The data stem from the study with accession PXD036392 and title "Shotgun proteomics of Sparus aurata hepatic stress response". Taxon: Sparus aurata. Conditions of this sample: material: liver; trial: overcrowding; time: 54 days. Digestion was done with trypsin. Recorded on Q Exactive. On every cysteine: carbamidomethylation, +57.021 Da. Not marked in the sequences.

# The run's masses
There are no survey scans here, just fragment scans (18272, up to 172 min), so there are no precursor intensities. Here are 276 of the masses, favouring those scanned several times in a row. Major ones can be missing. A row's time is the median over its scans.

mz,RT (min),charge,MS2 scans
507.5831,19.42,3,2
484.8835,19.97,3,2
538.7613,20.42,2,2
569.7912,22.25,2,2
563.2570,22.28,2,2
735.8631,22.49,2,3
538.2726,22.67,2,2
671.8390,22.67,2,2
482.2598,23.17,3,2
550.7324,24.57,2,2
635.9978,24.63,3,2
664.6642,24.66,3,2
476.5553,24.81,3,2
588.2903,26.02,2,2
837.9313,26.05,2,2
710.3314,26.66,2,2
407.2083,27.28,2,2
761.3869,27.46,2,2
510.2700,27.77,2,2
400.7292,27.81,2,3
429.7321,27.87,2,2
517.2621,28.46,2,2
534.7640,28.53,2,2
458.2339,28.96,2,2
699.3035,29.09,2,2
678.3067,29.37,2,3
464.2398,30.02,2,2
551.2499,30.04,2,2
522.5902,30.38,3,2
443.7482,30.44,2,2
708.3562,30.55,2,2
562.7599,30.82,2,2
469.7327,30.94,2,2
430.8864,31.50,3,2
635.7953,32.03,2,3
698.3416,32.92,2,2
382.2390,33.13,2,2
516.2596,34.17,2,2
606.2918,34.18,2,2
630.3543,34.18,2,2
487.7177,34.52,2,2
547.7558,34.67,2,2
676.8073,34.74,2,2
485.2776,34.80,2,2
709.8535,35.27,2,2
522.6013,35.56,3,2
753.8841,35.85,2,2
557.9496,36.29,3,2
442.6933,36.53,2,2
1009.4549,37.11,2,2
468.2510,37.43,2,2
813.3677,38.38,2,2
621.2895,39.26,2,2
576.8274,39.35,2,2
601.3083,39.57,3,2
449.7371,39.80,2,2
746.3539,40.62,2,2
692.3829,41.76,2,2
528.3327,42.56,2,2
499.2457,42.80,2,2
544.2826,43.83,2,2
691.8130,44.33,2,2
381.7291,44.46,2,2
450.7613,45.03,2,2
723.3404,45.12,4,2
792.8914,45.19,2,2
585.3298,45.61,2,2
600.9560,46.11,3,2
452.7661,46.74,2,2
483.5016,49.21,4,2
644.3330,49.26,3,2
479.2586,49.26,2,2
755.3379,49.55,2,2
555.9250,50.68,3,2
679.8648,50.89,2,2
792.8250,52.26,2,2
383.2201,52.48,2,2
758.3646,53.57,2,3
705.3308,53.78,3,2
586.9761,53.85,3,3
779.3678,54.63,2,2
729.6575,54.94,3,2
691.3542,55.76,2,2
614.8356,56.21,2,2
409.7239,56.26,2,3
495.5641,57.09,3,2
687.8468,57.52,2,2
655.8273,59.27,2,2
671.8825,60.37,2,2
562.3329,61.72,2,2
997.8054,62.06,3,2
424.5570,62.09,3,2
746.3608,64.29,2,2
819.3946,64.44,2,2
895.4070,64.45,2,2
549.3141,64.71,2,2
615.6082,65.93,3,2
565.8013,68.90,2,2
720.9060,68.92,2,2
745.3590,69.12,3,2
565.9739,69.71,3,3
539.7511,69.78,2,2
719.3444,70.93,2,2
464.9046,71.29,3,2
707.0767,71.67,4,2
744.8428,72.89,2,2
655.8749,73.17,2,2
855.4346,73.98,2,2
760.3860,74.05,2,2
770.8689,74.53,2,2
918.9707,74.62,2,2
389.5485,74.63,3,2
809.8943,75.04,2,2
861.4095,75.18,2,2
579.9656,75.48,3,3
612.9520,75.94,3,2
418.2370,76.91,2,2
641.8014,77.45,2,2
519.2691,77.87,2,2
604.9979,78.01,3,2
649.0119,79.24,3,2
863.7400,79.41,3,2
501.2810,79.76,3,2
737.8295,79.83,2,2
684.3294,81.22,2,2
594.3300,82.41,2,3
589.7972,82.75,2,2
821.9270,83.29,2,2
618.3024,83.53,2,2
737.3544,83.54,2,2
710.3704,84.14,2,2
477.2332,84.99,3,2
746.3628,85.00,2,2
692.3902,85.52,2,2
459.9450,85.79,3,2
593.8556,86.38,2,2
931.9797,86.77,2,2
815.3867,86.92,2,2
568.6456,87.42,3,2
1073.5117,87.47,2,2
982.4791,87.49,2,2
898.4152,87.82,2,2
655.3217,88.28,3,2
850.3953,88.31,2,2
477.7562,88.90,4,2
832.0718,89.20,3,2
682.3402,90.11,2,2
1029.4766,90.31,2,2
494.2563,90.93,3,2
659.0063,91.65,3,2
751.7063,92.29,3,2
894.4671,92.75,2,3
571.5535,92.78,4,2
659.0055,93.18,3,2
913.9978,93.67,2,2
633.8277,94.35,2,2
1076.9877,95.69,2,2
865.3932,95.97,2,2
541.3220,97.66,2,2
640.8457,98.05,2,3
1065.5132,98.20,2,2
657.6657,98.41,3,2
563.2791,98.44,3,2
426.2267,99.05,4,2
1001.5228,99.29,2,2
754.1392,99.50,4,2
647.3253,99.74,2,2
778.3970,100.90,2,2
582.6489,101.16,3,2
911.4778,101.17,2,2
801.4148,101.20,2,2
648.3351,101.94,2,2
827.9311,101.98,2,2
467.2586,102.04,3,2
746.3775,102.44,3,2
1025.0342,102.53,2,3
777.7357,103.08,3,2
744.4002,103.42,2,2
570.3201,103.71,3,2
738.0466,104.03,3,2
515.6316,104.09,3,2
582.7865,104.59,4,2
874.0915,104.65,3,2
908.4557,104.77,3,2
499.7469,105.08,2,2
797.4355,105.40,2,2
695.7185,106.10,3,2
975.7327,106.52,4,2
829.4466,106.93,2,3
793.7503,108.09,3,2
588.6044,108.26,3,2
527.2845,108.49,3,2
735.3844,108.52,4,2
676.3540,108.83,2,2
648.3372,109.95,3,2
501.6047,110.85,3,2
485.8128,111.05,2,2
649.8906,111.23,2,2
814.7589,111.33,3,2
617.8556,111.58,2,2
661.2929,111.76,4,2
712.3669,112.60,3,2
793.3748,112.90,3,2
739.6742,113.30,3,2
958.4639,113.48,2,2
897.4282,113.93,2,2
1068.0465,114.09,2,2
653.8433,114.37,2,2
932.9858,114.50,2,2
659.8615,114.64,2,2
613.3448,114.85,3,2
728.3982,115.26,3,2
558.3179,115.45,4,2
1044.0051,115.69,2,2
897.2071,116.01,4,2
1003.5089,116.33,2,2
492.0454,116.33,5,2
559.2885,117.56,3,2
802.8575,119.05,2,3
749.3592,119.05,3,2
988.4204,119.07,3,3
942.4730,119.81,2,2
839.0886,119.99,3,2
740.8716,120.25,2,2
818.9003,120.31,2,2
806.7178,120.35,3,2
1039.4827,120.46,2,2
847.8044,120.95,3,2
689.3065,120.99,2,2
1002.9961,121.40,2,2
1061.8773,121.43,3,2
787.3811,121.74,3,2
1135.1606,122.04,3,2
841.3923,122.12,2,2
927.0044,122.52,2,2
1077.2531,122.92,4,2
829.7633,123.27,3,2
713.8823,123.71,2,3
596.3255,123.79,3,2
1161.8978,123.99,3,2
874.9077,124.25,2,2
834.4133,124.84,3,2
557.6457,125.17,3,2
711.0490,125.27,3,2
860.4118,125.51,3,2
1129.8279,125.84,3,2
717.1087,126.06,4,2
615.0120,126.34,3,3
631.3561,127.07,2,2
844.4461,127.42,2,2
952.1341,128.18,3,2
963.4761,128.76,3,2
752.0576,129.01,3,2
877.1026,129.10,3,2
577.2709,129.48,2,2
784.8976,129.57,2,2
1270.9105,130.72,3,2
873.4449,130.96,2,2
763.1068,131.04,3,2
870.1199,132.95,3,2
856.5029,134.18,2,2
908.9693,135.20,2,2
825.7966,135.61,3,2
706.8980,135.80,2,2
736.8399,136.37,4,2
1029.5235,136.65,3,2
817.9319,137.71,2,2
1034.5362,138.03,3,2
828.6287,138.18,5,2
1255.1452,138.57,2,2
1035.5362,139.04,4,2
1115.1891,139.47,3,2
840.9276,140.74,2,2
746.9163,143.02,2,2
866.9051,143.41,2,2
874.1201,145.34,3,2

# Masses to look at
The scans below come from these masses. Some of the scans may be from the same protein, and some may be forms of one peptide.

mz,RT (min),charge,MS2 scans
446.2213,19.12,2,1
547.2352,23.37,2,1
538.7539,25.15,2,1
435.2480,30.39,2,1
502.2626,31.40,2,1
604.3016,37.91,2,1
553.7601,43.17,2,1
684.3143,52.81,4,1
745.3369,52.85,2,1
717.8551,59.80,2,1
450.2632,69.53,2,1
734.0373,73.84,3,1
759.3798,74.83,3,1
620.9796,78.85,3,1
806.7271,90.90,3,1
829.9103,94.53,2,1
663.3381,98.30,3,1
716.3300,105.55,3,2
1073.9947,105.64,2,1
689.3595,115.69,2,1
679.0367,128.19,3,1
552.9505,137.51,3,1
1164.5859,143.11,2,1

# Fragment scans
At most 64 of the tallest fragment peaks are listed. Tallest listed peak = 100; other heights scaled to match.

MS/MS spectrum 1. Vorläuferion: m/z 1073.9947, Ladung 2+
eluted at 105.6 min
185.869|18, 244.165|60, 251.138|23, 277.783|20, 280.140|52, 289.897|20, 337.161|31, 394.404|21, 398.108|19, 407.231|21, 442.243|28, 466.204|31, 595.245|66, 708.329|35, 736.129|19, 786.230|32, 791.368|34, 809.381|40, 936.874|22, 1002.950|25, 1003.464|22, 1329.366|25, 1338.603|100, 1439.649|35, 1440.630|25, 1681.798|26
Proposed peptide: AAHGEEITPEDVMSAAMYPK (high)
Protein: Pyruvate carboxylase (PC, A0A671YZ76)
Fragment matches: 244.165: y2, 280.140: b3, 337.161: b4, 407.231: y3, 466.204: b5, 595.245: b6, 708.329: b7, 791.368: b8-H2O, 809.381: b8, 1002.950: y18²⁺, 1338.603: y12, 1439.649: y13

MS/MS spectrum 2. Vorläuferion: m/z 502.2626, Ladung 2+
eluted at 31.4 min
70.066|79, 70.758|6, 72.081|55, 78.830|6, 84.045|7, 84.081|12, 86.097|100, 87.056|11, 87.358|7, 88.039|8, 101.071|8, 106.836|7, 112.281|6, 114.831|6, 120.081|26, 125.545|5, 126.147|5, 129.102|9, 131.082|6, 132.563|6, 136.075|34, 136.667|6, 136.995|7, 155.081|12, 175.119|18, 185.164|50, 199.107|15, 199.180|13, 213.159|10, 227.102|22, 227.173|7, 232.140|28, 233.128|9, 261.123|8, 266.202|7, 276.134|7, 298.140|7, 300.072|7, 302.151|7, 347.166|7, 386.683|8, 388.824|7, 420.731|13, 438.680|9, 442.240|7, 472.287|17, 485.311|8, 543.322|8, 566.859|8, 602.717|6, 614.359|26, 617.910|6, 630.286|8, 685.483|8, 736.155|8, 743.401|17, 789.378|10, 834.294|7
Proposed peptide: YPEAAPTVR (very high)
Protein: Ubiquitin-conjugating enzyme E2 variant 2 (UBE2V2, A0A671UKY6)
Fragment matches: 70.066: immonium P, 72.081: immonium V, 84.045: immonium E-H2O, 136.075: immonium Y, 175.119: y1, 233.128: a2, 261.123: b2, 298.140: int. PEA, 420.731: y8²⁺, 472.287: y4, 543.322: y5, 614.359: y6, 743.401: y7

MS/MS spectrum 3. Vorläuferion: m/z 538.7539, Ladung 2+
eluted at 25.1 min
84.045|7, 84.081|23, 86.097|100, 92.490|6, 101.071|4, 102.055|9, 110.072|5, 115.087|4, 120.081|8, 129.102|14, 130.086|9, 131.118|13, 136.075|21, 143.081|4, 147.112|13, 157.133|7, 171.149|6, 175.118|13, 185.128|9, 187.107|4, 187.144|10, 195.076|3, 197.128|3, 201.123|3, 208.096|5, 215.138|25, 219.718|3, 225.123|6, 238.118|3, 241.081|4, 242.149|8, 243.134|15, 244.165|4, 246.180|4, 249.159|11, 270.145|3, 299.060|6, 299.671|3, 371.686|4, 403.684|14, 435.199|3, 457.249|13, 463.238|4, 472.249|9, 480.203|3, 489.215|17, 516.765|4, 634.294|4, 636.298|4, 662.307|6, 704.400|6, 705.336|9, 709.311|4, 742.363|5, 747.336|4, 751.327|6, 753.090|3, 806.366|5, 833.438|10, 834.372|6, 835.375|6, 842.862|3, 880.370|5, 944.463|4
Proposed peptide: unknown

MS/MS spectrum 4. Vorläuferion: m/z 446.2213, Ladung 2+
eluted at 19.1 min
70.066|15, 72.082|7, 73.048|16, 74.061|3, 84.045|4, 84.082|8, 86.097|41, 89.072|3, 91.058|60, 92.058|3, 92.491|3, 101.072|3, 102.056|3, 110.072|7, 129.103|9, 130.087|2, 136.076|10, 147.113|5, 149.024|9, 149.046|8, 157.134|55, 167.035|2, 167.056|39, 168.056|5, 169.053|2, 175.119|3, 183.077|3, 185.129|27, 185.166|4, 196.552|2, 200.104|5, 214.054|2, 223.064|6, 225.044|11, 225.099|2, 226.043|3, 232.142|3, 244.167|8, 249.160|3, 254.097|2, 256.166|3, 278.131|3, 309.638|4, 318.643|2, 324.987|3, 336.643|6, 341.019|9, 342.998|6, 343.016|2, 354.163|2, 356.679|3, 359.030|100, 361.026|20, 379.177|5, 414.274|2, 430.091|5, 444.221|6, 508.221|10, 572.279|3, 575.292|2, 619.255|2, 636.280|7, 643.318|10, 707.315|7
Proposed peptide: ALAQEM[Oxidation]GR (very high)
Protein: glucuronosyltransferase (LOC115573261, A0A671YTP2)
Fragment matches: 84.045: immonium E-H2O, 86.097: immonium L/I, 101.072: immonium Q, 102.056: immonium E, 157.134: a2, 175.119: y1, 185.129: b2, 232.142: y2, 256.166: b3, 309.638: y5-H2O²⁺, 318.643: y5²⁺, 354.163: y6²⁺, 379.177: y3, 444.221: y4-CH4SO, 508.221: y4, 572.279: y5-CH4SO, 619.255: y5-NH3, 636.280: y5, 643.318: y6-CH4SO, 707.315: y6

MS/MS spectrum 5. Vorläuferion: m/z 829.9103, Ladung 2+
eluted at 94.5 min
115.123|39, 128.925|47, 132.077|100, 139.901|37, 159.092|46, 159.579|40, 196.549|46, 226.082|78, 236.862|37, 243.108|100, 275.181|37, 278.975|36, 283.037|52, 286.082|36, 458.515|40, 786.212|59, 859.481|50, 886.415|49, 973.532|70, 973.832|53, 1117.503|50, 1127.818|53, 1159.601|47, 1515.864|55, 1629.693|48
Proposed peptide: NQADAWNNSAIDLVK (high)
Protein: Acyl-coenzyme A oxidase (ACOX1, A0A671YI28)
Fragment matches: 159.092: immonium W, 226.082: b2-NH3, 243.108: b2, 859.481: y8, 973.532: y9, 1159.601: y10

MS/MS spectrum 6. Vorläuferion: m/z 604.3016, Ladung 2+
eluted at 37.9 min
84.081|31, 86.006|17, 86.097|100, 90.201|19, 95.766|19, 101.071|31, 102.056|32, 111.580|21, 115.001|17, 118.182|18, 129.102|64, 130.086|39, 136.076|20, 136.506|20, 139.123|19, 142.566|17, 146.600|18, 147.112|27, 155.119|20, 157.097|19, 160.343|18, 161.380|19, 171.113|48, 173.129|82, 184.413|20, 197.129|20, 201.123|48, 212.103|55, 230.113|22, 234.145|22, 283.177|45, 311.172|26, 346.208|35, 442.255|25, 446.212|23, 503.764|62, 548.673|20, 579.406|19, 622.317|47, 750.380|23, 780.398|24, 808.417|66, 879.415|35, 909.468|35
Proposed peptide: unknown

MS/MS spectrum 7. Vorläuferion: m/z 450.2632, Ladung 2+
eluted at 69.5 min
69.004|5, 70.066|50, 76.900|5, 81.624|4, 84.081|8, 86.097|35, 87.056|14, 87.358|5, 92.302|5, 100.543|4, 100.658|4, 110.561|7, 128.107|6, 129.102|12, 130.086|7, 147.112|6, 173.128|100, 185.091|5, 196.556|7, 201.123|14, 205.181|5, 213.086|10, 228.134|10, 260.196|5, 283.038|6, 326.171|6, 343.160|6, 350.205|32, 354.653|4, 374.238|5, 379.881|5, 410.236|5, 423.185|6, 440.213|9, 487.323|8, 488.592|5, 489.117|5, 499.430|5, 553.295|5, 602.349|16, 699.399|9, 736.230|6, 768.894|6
Proposed peptide: SLPDLNLK (very high)
Protein: Pyruvate carboxylase (PC, A0A671YZ76)
Fragment matches: 70.066: immonium P, 84.081: immonium K-NH3, 86.097: immonium L/I, 87.056: immonium N, 129.102: y1-H2O, 130.086: y1-NH3, 147.112: y1, 173.128: a2, 185.091: int. PD-CO, 201.123: b2, 213.086: int. PD, 228.134: int. LN, 260.196: y2, 326.171: int. LPD, 343.160: int. DLN, 350.205: y6²⁺, 374.238: y3, 440.213: int. PDLN, 487.323: y4, 553.295: int. PDLNL, 602.349: y5, 699.399: y6

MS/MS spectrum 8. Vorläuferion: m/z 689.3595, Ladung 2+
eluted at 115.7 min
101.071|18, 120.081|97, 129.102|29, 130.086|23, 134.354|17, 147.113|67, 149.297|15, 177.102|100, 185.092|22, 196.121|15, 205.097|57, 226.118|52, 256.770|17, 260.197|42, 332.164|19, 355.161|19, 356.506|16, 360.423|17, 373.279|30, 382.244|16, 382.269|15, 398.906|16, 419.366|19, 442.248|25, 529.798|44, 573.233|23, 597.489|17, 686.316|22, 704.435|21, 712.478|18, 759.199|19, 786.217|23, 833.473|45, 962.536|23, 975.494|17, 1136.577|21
Proposed peptide: GFDPQESMLLLK (very high)
Protein: Kynureninase (KYNU, A0A671YUM8) (or a close relative)
Fragment matches: 101.071: immonium Q, 120.081: immonium F, 129.102: y1-H2O, 130.086: y1-NH3, 147.113: y1, 177.102: a2, 205.097: b2, 226.118: int. PQ, 260.197: y2, 332.164: int. SML, 355.161: int. PQE, 373.279: y3, 529.798: y9²⁺, 573.233: int. PQESM, 686.316: int. PQESML, 704.435: y6, 833.473: y7

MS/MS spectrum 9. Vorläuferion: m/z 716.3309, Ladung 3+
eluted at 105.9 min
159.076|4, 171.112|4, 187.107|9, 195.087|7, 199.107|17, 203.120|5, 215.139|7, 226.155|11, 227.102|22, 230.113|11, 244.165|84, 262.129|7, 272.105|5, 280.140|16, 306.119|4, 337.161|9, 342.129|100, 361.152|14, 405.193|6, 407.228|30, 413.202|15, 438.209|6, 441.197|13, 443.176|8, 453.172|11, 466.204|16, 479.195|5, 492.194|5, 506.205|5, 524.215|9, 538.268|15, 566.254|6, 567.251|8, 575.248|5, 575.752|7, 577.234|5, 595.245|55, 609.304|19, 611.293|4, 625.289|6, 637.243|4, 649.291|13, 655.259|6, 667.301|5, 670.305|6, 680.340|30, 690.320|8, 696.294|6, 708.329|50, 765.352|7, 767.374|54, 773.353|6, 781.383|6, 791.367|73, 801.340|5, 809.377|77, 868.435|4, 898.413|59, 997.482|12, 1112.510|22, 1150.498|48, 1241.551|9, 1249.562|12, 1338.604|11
Same neutral mass as scan 1, at another charge and at about the same time. Shared peaks include that scan's b4, b5, b6, b7, b8, y2, y3 and y12.
Proposed peptide: AAHGEEITPEDVMSAAMYPK (very high)
Protein: Pyruvate carboxylase (PC, A0A671YZ76)
Fragment matches: 159.076: int. SA, 171.112: int. TP-CO, 195.087: int. HG, 199.107: int. TP, 215.139: int. IT, 226.155: y2-H2O, 227.102: int. PE, 230.113: int. SAA, 244.165: y2, 262.129: b3-H2O, 280.140: b3, 337.161: b4, 342.129: int. PED, 361.152: int. MSAA, 405.193: b8²⁺, 407.228: y3, 438.209: a5, 441.197: y8-NH3²⁺, 443.176: int. TPED, 453.172: int. HGEE, 466.204: b5, 538.268: y4, 567.251: a6, 575.752: b11²⁺, 577.234: b6-H2O, 595.245: b6, 609.304: y5, 625.289: b12²⁺, 680.340: y6, 690.320: b7-H2O, 708.329: b7, 767.374: y7, 781.383: a8, 791.367: b8-H2O, 809.377: b8, 898.413: y8, 997.482: y9, 1112.510: y10, 1150.498: b11, 1241.551: y11, 1249.562: b12, 1338.604: y12

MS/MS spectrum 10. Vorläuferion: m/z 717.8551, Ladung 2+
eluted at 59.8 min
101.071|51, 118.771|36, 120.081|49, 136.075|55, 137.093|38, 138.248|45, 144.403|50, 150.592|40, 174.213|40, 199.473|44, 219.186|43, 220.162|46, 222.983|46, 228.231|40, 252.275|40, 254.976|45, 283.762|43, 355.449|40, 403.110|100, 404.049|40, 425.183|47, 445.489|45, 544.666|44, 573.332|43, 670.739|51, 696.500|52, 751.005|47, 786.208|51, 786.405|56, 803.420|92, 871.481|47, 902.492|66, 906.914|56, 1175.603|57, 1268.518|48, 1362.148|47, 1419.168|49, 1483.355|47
Proposed peptide: QMCLVTENAQIK (high)
Protein: UPAR/Ly6 domain-containing protein (LOC115567119, A0A671XIT9)
Fragment matches: 101.071: a1, 403.110: b3-NH3, 573.332: y5, 786.405: y7-NH3, 803.420: y7, 902.492: y8, 1175.603: y10

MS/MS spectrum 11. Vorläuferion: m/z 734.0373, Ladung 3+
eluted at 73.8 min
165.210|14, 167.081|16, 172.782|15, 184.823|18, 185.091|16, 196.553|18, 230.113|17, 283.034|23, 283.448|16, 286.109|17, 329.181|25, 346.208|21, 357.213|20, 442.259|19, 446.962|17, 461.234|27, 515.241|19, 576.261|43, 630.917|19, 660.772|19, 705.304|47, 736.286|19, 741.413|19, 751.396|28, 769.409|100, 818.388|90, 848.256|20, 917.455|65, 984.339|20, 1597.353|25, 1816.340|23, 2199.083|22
Proposed peptide: KLDPDSIPSTTQVIEDDQAK (high)
Protein: SEC24 homolog D, COPII coat complex component (SEC24D, A0A671YUA6)
Fragment matches: 167.081: int. PS-H2O, 185.091: int. PS, 230.113: int. TQ, 329.181: y3-NH3, 346.208: y3, 357.213: b3, 461.234: y4, 576.261: y5, 705.304: y6, 741.413: a7, 751.396: b7-H2O, 769.409: b7, 818.388: y7, 917.455: y8

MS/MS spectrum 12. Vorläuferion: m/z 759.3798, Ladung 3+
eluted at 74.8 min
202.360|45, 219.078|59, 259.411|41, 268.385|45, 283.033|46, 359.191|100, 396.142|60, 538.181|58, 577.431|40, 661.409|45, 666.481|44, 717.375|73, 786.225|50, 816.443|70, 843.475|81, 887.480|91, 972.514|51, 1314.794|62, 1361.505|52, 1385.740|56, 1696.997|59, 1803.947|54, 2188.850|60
Proposed peptide: MSVTDTEKPAETVAVTVASPDK (low)
Protein: 2',3'-cyclic-nucleotide 3'-phosphodiesterase (cnp, A0A671XM69), if the peptide is right
Fragment matches: 219.078: b2, 359.191: y3, 717.375: y7, 816.443: y8, 887.480: y9

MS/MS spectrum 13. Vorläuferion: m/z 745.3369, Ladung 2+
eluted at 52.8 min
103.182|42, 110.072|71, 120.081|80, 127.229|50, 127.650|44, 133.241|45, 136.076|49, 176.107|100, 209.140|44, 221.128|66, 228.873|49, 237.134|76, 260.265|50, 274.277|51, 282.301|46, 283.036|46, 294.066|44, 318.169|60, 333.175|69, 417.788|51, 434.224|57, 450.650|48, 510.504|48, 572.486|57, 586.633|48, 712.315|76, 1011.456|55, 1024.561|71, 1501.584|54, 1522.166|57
Proposed peptide: FTTEAEVDYTADK (high)
Protein: Cysteine desulfurase (NFS1, A0A671Y3N0)
Fragment matches: 120.081: immonium F, 136.076: immonium Y, 221.128: a2, 333.175: y3, 434.224: y4, 712.315: y6, 1011.456: y9

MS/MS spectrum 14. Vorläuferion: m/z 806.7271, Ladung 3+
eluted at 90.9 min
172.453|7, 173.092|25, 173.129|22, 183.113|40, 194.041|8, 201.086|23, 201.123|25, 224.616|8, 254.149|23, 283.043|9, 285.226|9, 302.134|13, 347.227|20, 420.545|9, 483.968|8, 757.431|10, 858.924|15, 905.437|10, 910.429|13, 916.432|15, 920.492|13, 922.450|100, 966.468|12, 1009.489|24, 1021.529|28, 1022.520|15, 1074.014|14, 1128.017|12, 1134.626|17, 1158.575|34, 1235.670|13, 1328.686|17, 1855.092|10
Proposed peptide: VTAESVDSETAGLHVPEYADSLK (high)
Protein: Electron transfer flavoprotein-ubiquinone oxidoreductase (ETFDH, A0A671VQ53)
Fragment matches: 173.092: int. TA, 173.129: a2, 183.113: b2-H2O, 201.086: int. AE, 201.123: b2, 254.149: b3-H2O, 302.134: int. TAE, 347.227: y3, 858.924: y16²⁺, 905.437: y8-NH3, 916.432: y17²⁺, 922.450: y8, 1009.489: y19²⁺, 1021.529: y9, 1074.014: y20²⁺, 1158.575: y10, 1328.686: y12

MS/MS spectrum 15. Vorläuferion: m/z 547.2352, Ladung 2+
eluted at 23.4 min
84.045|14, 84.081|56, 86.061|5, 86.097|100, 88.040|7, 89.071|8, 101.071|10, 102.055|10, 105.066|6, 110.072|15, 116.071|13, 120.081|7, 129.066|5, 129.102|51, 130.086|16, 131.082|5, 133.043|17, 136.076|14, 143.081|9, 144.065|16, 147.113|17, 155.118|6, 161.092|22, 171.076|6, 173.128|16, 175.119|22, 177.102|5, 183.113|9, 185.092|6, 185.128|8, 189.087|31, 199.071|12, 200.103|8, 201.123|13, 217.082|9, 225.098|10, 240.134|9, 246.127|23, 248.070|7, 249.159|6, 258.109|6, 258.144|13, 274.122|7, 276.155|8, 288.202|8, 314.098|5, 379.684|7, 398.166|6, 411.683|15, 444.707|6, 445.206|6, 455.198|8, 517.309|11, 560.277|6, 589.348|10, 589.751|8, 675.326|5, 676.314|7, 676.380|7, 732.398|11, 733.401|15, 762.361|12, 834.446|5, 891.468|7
Proposed peptide: DTDSEEEIR (high)
Protein: Calmodulin (calm1b, A0A671VIV4)
Fragment matches: 84.045: immonium E-H2O, 86.097: immonium L/I, 88.040: a1, 102.055: immonium E, 175.119: y1, 189.087: a2, 199.071: b2-H2O, 217.082: b2, 288.202: y2, 314.098: b3-H2O, 675.326: y5, 762.361: y6

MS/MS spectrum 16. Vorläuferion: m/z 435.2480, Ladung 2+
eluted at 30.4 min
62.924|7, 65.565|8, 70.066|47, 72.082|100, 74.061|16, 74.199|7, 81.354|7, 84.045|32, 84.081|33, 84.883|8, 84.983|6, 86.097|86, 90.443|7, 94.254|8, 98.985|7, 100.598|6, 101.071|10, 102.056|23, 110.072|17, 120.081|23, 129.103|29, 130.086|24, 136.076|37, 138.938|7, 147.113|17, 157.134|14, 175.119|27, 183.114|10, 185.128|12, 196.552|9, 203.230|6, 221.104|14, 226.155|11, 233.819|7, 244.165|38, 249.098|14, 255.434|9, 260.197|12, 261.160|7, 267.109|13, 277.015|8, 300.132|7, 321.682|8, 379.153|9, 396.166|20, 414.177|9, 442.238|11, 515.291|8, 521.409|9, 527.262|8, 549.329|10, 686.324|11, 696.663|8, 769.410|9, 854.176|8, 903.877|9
Proposed peptide: EHFLVPK (high)
Protein: Kynureninase (KYNU, A0A671YUM8)
Fragment matches: 70.066: immonium P, 72.082: immonium V, 84.045: immonium E-H2O, 84.081: immonium K-NH3, 86.097: immonium L/I, 102.056: a1, 110.072: immonium H, 120.081: immonium F, 129.103: y1-H2O, 130.086: y1-NH3, 147.113: y1, 226.155: y2-H2O, 244.165: y2, 249.098: b2-H2O, 261.160: int. FL, 267.109: b2, 396.166: b3-H2O, 414.177: b3, 527.262: b4

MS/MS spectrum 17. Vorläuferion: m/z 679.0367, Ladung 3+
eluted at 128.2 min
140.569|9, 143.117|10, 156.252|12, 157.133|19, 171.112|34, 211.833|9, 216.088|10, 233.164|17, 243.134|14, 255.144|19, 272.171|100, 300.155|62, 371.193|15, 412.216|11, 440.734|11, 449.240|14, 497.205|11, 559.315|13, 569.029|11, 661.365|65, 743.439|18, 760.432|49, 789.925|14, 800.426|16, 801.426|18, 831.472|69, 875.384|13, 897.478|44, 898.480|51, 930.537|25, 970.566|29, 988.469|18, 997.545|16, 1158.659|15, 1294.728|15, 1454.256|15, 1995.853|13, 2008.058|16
Proposed peptide: LGEIAEQHNLVAVFLEPR (high)
Protein: 2',3'-cyclic-nucleotide 3'-phosphodiesterase (cnp, A0A671XM69)
Fragment matches: 143.117: a2, 171.112: b2, 243.134: int. EI, 255.144: y2-NH3, 272.171: y2, 300.155: b3, 371.193: int. GEIA, 661.365: y5, 760.432: y6, 831.472: y7, 930.537: y8, 1294.728: y11

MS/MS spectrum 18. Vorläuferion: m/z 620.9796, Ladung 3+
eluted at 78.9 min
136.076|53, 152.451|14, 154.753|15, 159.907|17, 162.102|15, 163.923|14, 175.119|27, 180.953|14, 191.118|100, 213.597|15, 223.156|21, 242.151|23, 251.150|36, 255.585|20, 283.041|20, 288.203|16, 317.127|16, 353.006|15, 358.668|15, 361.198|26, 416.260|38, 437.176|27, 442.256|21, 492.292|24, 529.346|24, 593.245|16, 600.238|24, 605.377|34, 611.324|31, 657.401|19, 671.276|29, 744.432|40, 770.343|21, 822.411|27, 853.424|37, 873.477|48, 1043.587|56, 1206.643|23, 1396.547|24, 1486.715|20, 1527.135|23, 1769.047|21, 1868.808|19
Proposed peptide: AFPSDHYAVESQIQLR (very high)
Protein: Kynureninase (KYNU, A0A671YUM8)
Fragment matches: 136.076: immonium Y, 175.119: y1, 191.118: a2, 288.203: y2, 416.260: y3, 437.176: int. PSDH, 529.346: y4, 600.238: int. PSDHY, 657.401: y5, 671.276: int. PSDHYA, 744.432: y6, 873.477: y7, 1043.587: y9, 1206.643: y10
Further peaks fit a co-eluting peptide: HLQIIYQINQAHLDR (3+), giving 251.150: b2, 492.292: b4, 605.377: b5, 611.324: y5, 853.424: y7

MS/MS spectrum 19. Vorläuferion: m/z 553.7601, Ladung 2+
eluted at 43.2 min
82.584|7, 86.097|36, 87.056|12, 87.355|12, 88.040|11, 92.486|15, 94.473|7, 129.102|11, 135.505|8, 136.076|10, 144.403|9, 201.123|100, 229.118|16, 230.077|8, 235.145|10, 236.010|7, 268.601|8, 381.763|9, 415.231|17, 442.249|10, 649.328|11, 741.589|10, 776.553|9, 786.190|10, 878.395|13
Proposed peptide: DINDSFGPNK (high)
Protein: Aspartyl aminopeptidase (DNPEP, A0A671YVA6)
Fragment matches: 86.097: immonium L/I, 87.056: immonium N, 88.040: a1, 129.102: y1-H2O, 201.123: a2, 229.118: b2, 230.077: int. ND, 415.231: y4, 649.328: y6, 878.395: y8

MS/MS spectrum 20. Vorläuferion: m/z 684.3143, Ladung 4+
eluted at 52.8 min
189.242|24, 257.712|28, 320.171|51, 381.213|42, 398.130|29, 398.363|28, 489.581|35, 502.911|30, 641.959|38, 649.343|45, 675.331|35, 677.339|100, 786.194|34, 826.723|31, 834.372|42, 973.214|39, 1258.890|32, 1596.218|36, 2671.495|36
Proposed peptide: RYPPYFGGEGDENQGGPDQGNRPAR (low)
Protein: Y box binding protein 1 (YBX1, A0A671TKV3), if the peptide is right
Fragment matches: 320.171: b2, 649.343: a5, 675.331: y13-NH3²⁺, 677.339: b5, 834.372: b15²⁺

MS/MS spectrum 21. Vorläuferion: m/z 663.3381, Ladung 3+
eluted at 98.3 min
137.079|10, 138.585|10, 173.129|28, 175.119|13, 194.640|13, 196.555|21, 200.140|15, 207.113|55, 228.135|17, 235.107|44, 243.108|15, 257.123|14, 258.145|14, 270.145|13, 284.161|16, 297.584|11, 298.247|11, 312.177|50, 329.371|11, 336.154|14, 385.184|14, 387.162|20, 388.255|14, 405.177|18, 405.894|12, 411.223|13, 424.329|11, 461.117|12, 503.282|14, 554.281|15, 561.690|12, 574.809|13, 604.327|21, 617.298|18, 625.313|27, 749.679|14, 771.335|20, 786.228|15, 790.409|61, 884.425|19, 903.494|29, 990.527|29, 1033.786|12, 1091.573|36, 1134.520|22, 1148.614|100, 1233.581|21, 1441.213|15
Proposed peptide: AGQQLSGIVSYLNETDHR (high)
Protein: Acyl-coenzyme A oxidase (ACOX1, A0A671YI28)
Fragment matches: 175.119: y1, 257.123: b3, 312.177: y2, 385.184: b4, 617.298: y10²⁺, 771.335: y6, 884.425: y7, 1134.520: y9, 1233.581: y10

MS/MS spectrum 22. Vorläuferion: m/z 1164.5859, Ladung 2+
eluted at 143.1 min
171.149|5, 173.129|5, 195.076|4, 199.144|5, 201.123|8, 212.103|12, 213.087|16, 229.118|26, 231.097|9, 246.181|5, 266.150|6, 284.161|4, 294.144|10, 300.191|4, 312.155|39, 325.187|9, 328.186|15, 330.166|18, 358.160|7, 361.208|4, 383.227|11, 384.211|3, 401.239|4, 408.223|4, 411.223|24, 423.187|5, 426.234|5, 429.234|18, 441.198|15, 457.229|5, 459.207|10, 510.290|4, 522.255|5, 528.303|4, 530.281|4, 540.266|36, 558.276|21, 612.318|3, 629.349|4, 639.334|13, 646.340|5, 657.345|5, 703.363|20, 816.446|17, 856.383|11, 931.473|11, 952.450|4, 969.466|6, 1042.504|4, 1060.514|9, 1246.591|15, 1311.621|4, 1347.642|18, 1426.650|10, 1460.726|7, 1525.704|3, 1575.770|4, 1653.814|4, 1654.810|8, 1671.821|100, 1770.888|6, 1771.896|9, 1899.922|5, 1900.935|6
Proposed peptide: ETVVEVPNITWEDIGGLDDVK (very high)
Protein: Transitional endoplasmic reticulum ATPase (VCP, A0A671VWG5)
Fragment matches: 171.149: int. VV-CO, 173.129: int. TV-CO, 199.144: int. VV, 201.123: int. TV, 212.103: int. PN, 213.087: b2-H2O, 229.118: int. VE, 231.097: b2, 246.181: y2, 300.191: int. TVV, 312.155: b3-H2O, 325.187: int. PNI, 328.186: int. VVE, 330.166: b3, 358.160: int. EDI, 361.208: y3, 401.239: a4, 411.223: b4-H2O, 426.234: int. PNIT, 429.234: b4, 459.207: y4-NH3, 530.281: a5, 540.266: b5-H2O, 558.276: b5, 612.318: int. PNITW, 629.349: a6, 639.334: b6-H2O, 646.340: y6, 657.345: b6, 703.363: y7, 816.446: y8, 931.473: y9, 1042.504: y10-H2O, 1060.514: y10, 1246.591: y11, 1347.642: y12, 1460.726: y13, 1653.814: y15-H2O, 1654.810: y15-H2O 13C, 1671.821: y15, 1770.888: y16, 1771.896: y16 13C, 1899.922: y17, 1900.935: y17 13C

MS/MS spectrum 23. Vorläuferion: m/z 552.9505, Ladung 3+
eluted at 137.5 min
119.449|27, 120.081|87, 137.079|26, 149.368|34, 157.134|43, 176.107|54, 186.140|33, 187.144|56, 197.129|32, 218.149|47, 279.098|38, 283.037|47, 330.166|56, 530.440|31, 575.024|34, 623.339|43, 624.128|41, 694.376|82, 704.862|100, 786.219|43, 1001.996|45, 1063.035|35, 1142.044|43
Proposed peptide: TIDYLEEVAIEYAK (high)
Protein: Trifunctional enzyme subunit alpha, mitochondrial (HADHA, A0A671Z208)
Fragment matches: 187.144: a2, 197.129: b2-H2O, 218.149: y2, 330.166: b3, 623.339: y5, 694.376: y6

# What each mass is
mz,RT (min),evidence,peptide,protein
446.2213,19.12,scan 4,ALAQEM[Oxidation]GR,glucuronosyltransferase (A0A671YTP2)
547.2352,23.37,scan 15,DTDSEEEIR,calm1b
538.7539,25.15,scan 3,unknown,-
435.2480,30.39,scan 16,EHFLVPK,KYNU
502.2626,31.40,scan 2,YPEAAPTVR,UBE2V2
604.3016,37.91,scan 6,unknown,-
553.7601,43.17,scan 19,DINDSFGPNK,DNPEP
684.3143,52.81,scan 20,RYPPYFGGEGDENQGGPDQGNRPAR (uncertain),"YBX1, if the peptide is right"
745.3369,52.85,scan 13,FTTEAEVDYTADK,NFS1
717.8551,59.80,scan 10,QMCLVTENAQIK,UPAR/Ly6 domain-containing protein (A0A671XIT9)
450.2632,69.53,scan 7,SLPDLNLK,Pyruvate carboxylase (A0A671YZ76)
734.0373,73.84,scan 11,KLDPDSIPSTTQVIEDDQAK,SEC24D
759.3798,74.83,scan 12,MSVTDTEKPAETVAVTVASPDK (uncertain),"cnp, if the peptide is right"
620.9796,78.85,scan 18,AFPSDHYAVESQIQLR,KYNU
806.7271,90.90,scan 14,VTAESVDSETAGLHVPEYADSLK,ETFDH
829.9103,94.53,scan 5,NQADAWNNSAIDLVK,ACOX1
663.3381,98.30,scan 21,AGQQLSGIVSYLNETDHR,ACOX1
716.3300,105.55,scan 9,AAHGEEITPEDVMSAAMYPK,Pyruvate carboxylase (A0A671YZ76)
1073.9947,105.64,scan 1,AAHGEEITPEDVMSAAMYPK,Pyruvate carboxylase (A0A671YZ76)
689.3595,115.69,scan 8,GFDPQESMLLLK,KYNU (or a close relative)
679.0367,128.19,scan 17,LGEIAEQHNLVAVFLEPR,cnp
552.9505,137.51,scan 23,TIDYLEEVAIEYAK,HADHA
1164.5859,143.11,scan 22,ETVVEVPNITWEDIGGLDDVK,VCP

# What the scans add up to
- Scans 1, 7 and 9: 2 peptides of Pyruvate carboxylase (PC, A0A671YZ76). These scans cover residues 363-370 and 1003-1022 of its 1186 residues.
- Scans 5 and 21: 2 peptides of Acyl-coenzyme A oxidase (ACOX1, A0A671YI28). These scans cover residues 444-461 and 511-525 of its 661 residues.
- Scans 8, 16 and 18: 3 peptides of Kynureninase (KYNU, A0A671YUM8). These scans cover residues 44-50 and 164-191 of its 462 residues. 1 of the peptides could also come from a close relative.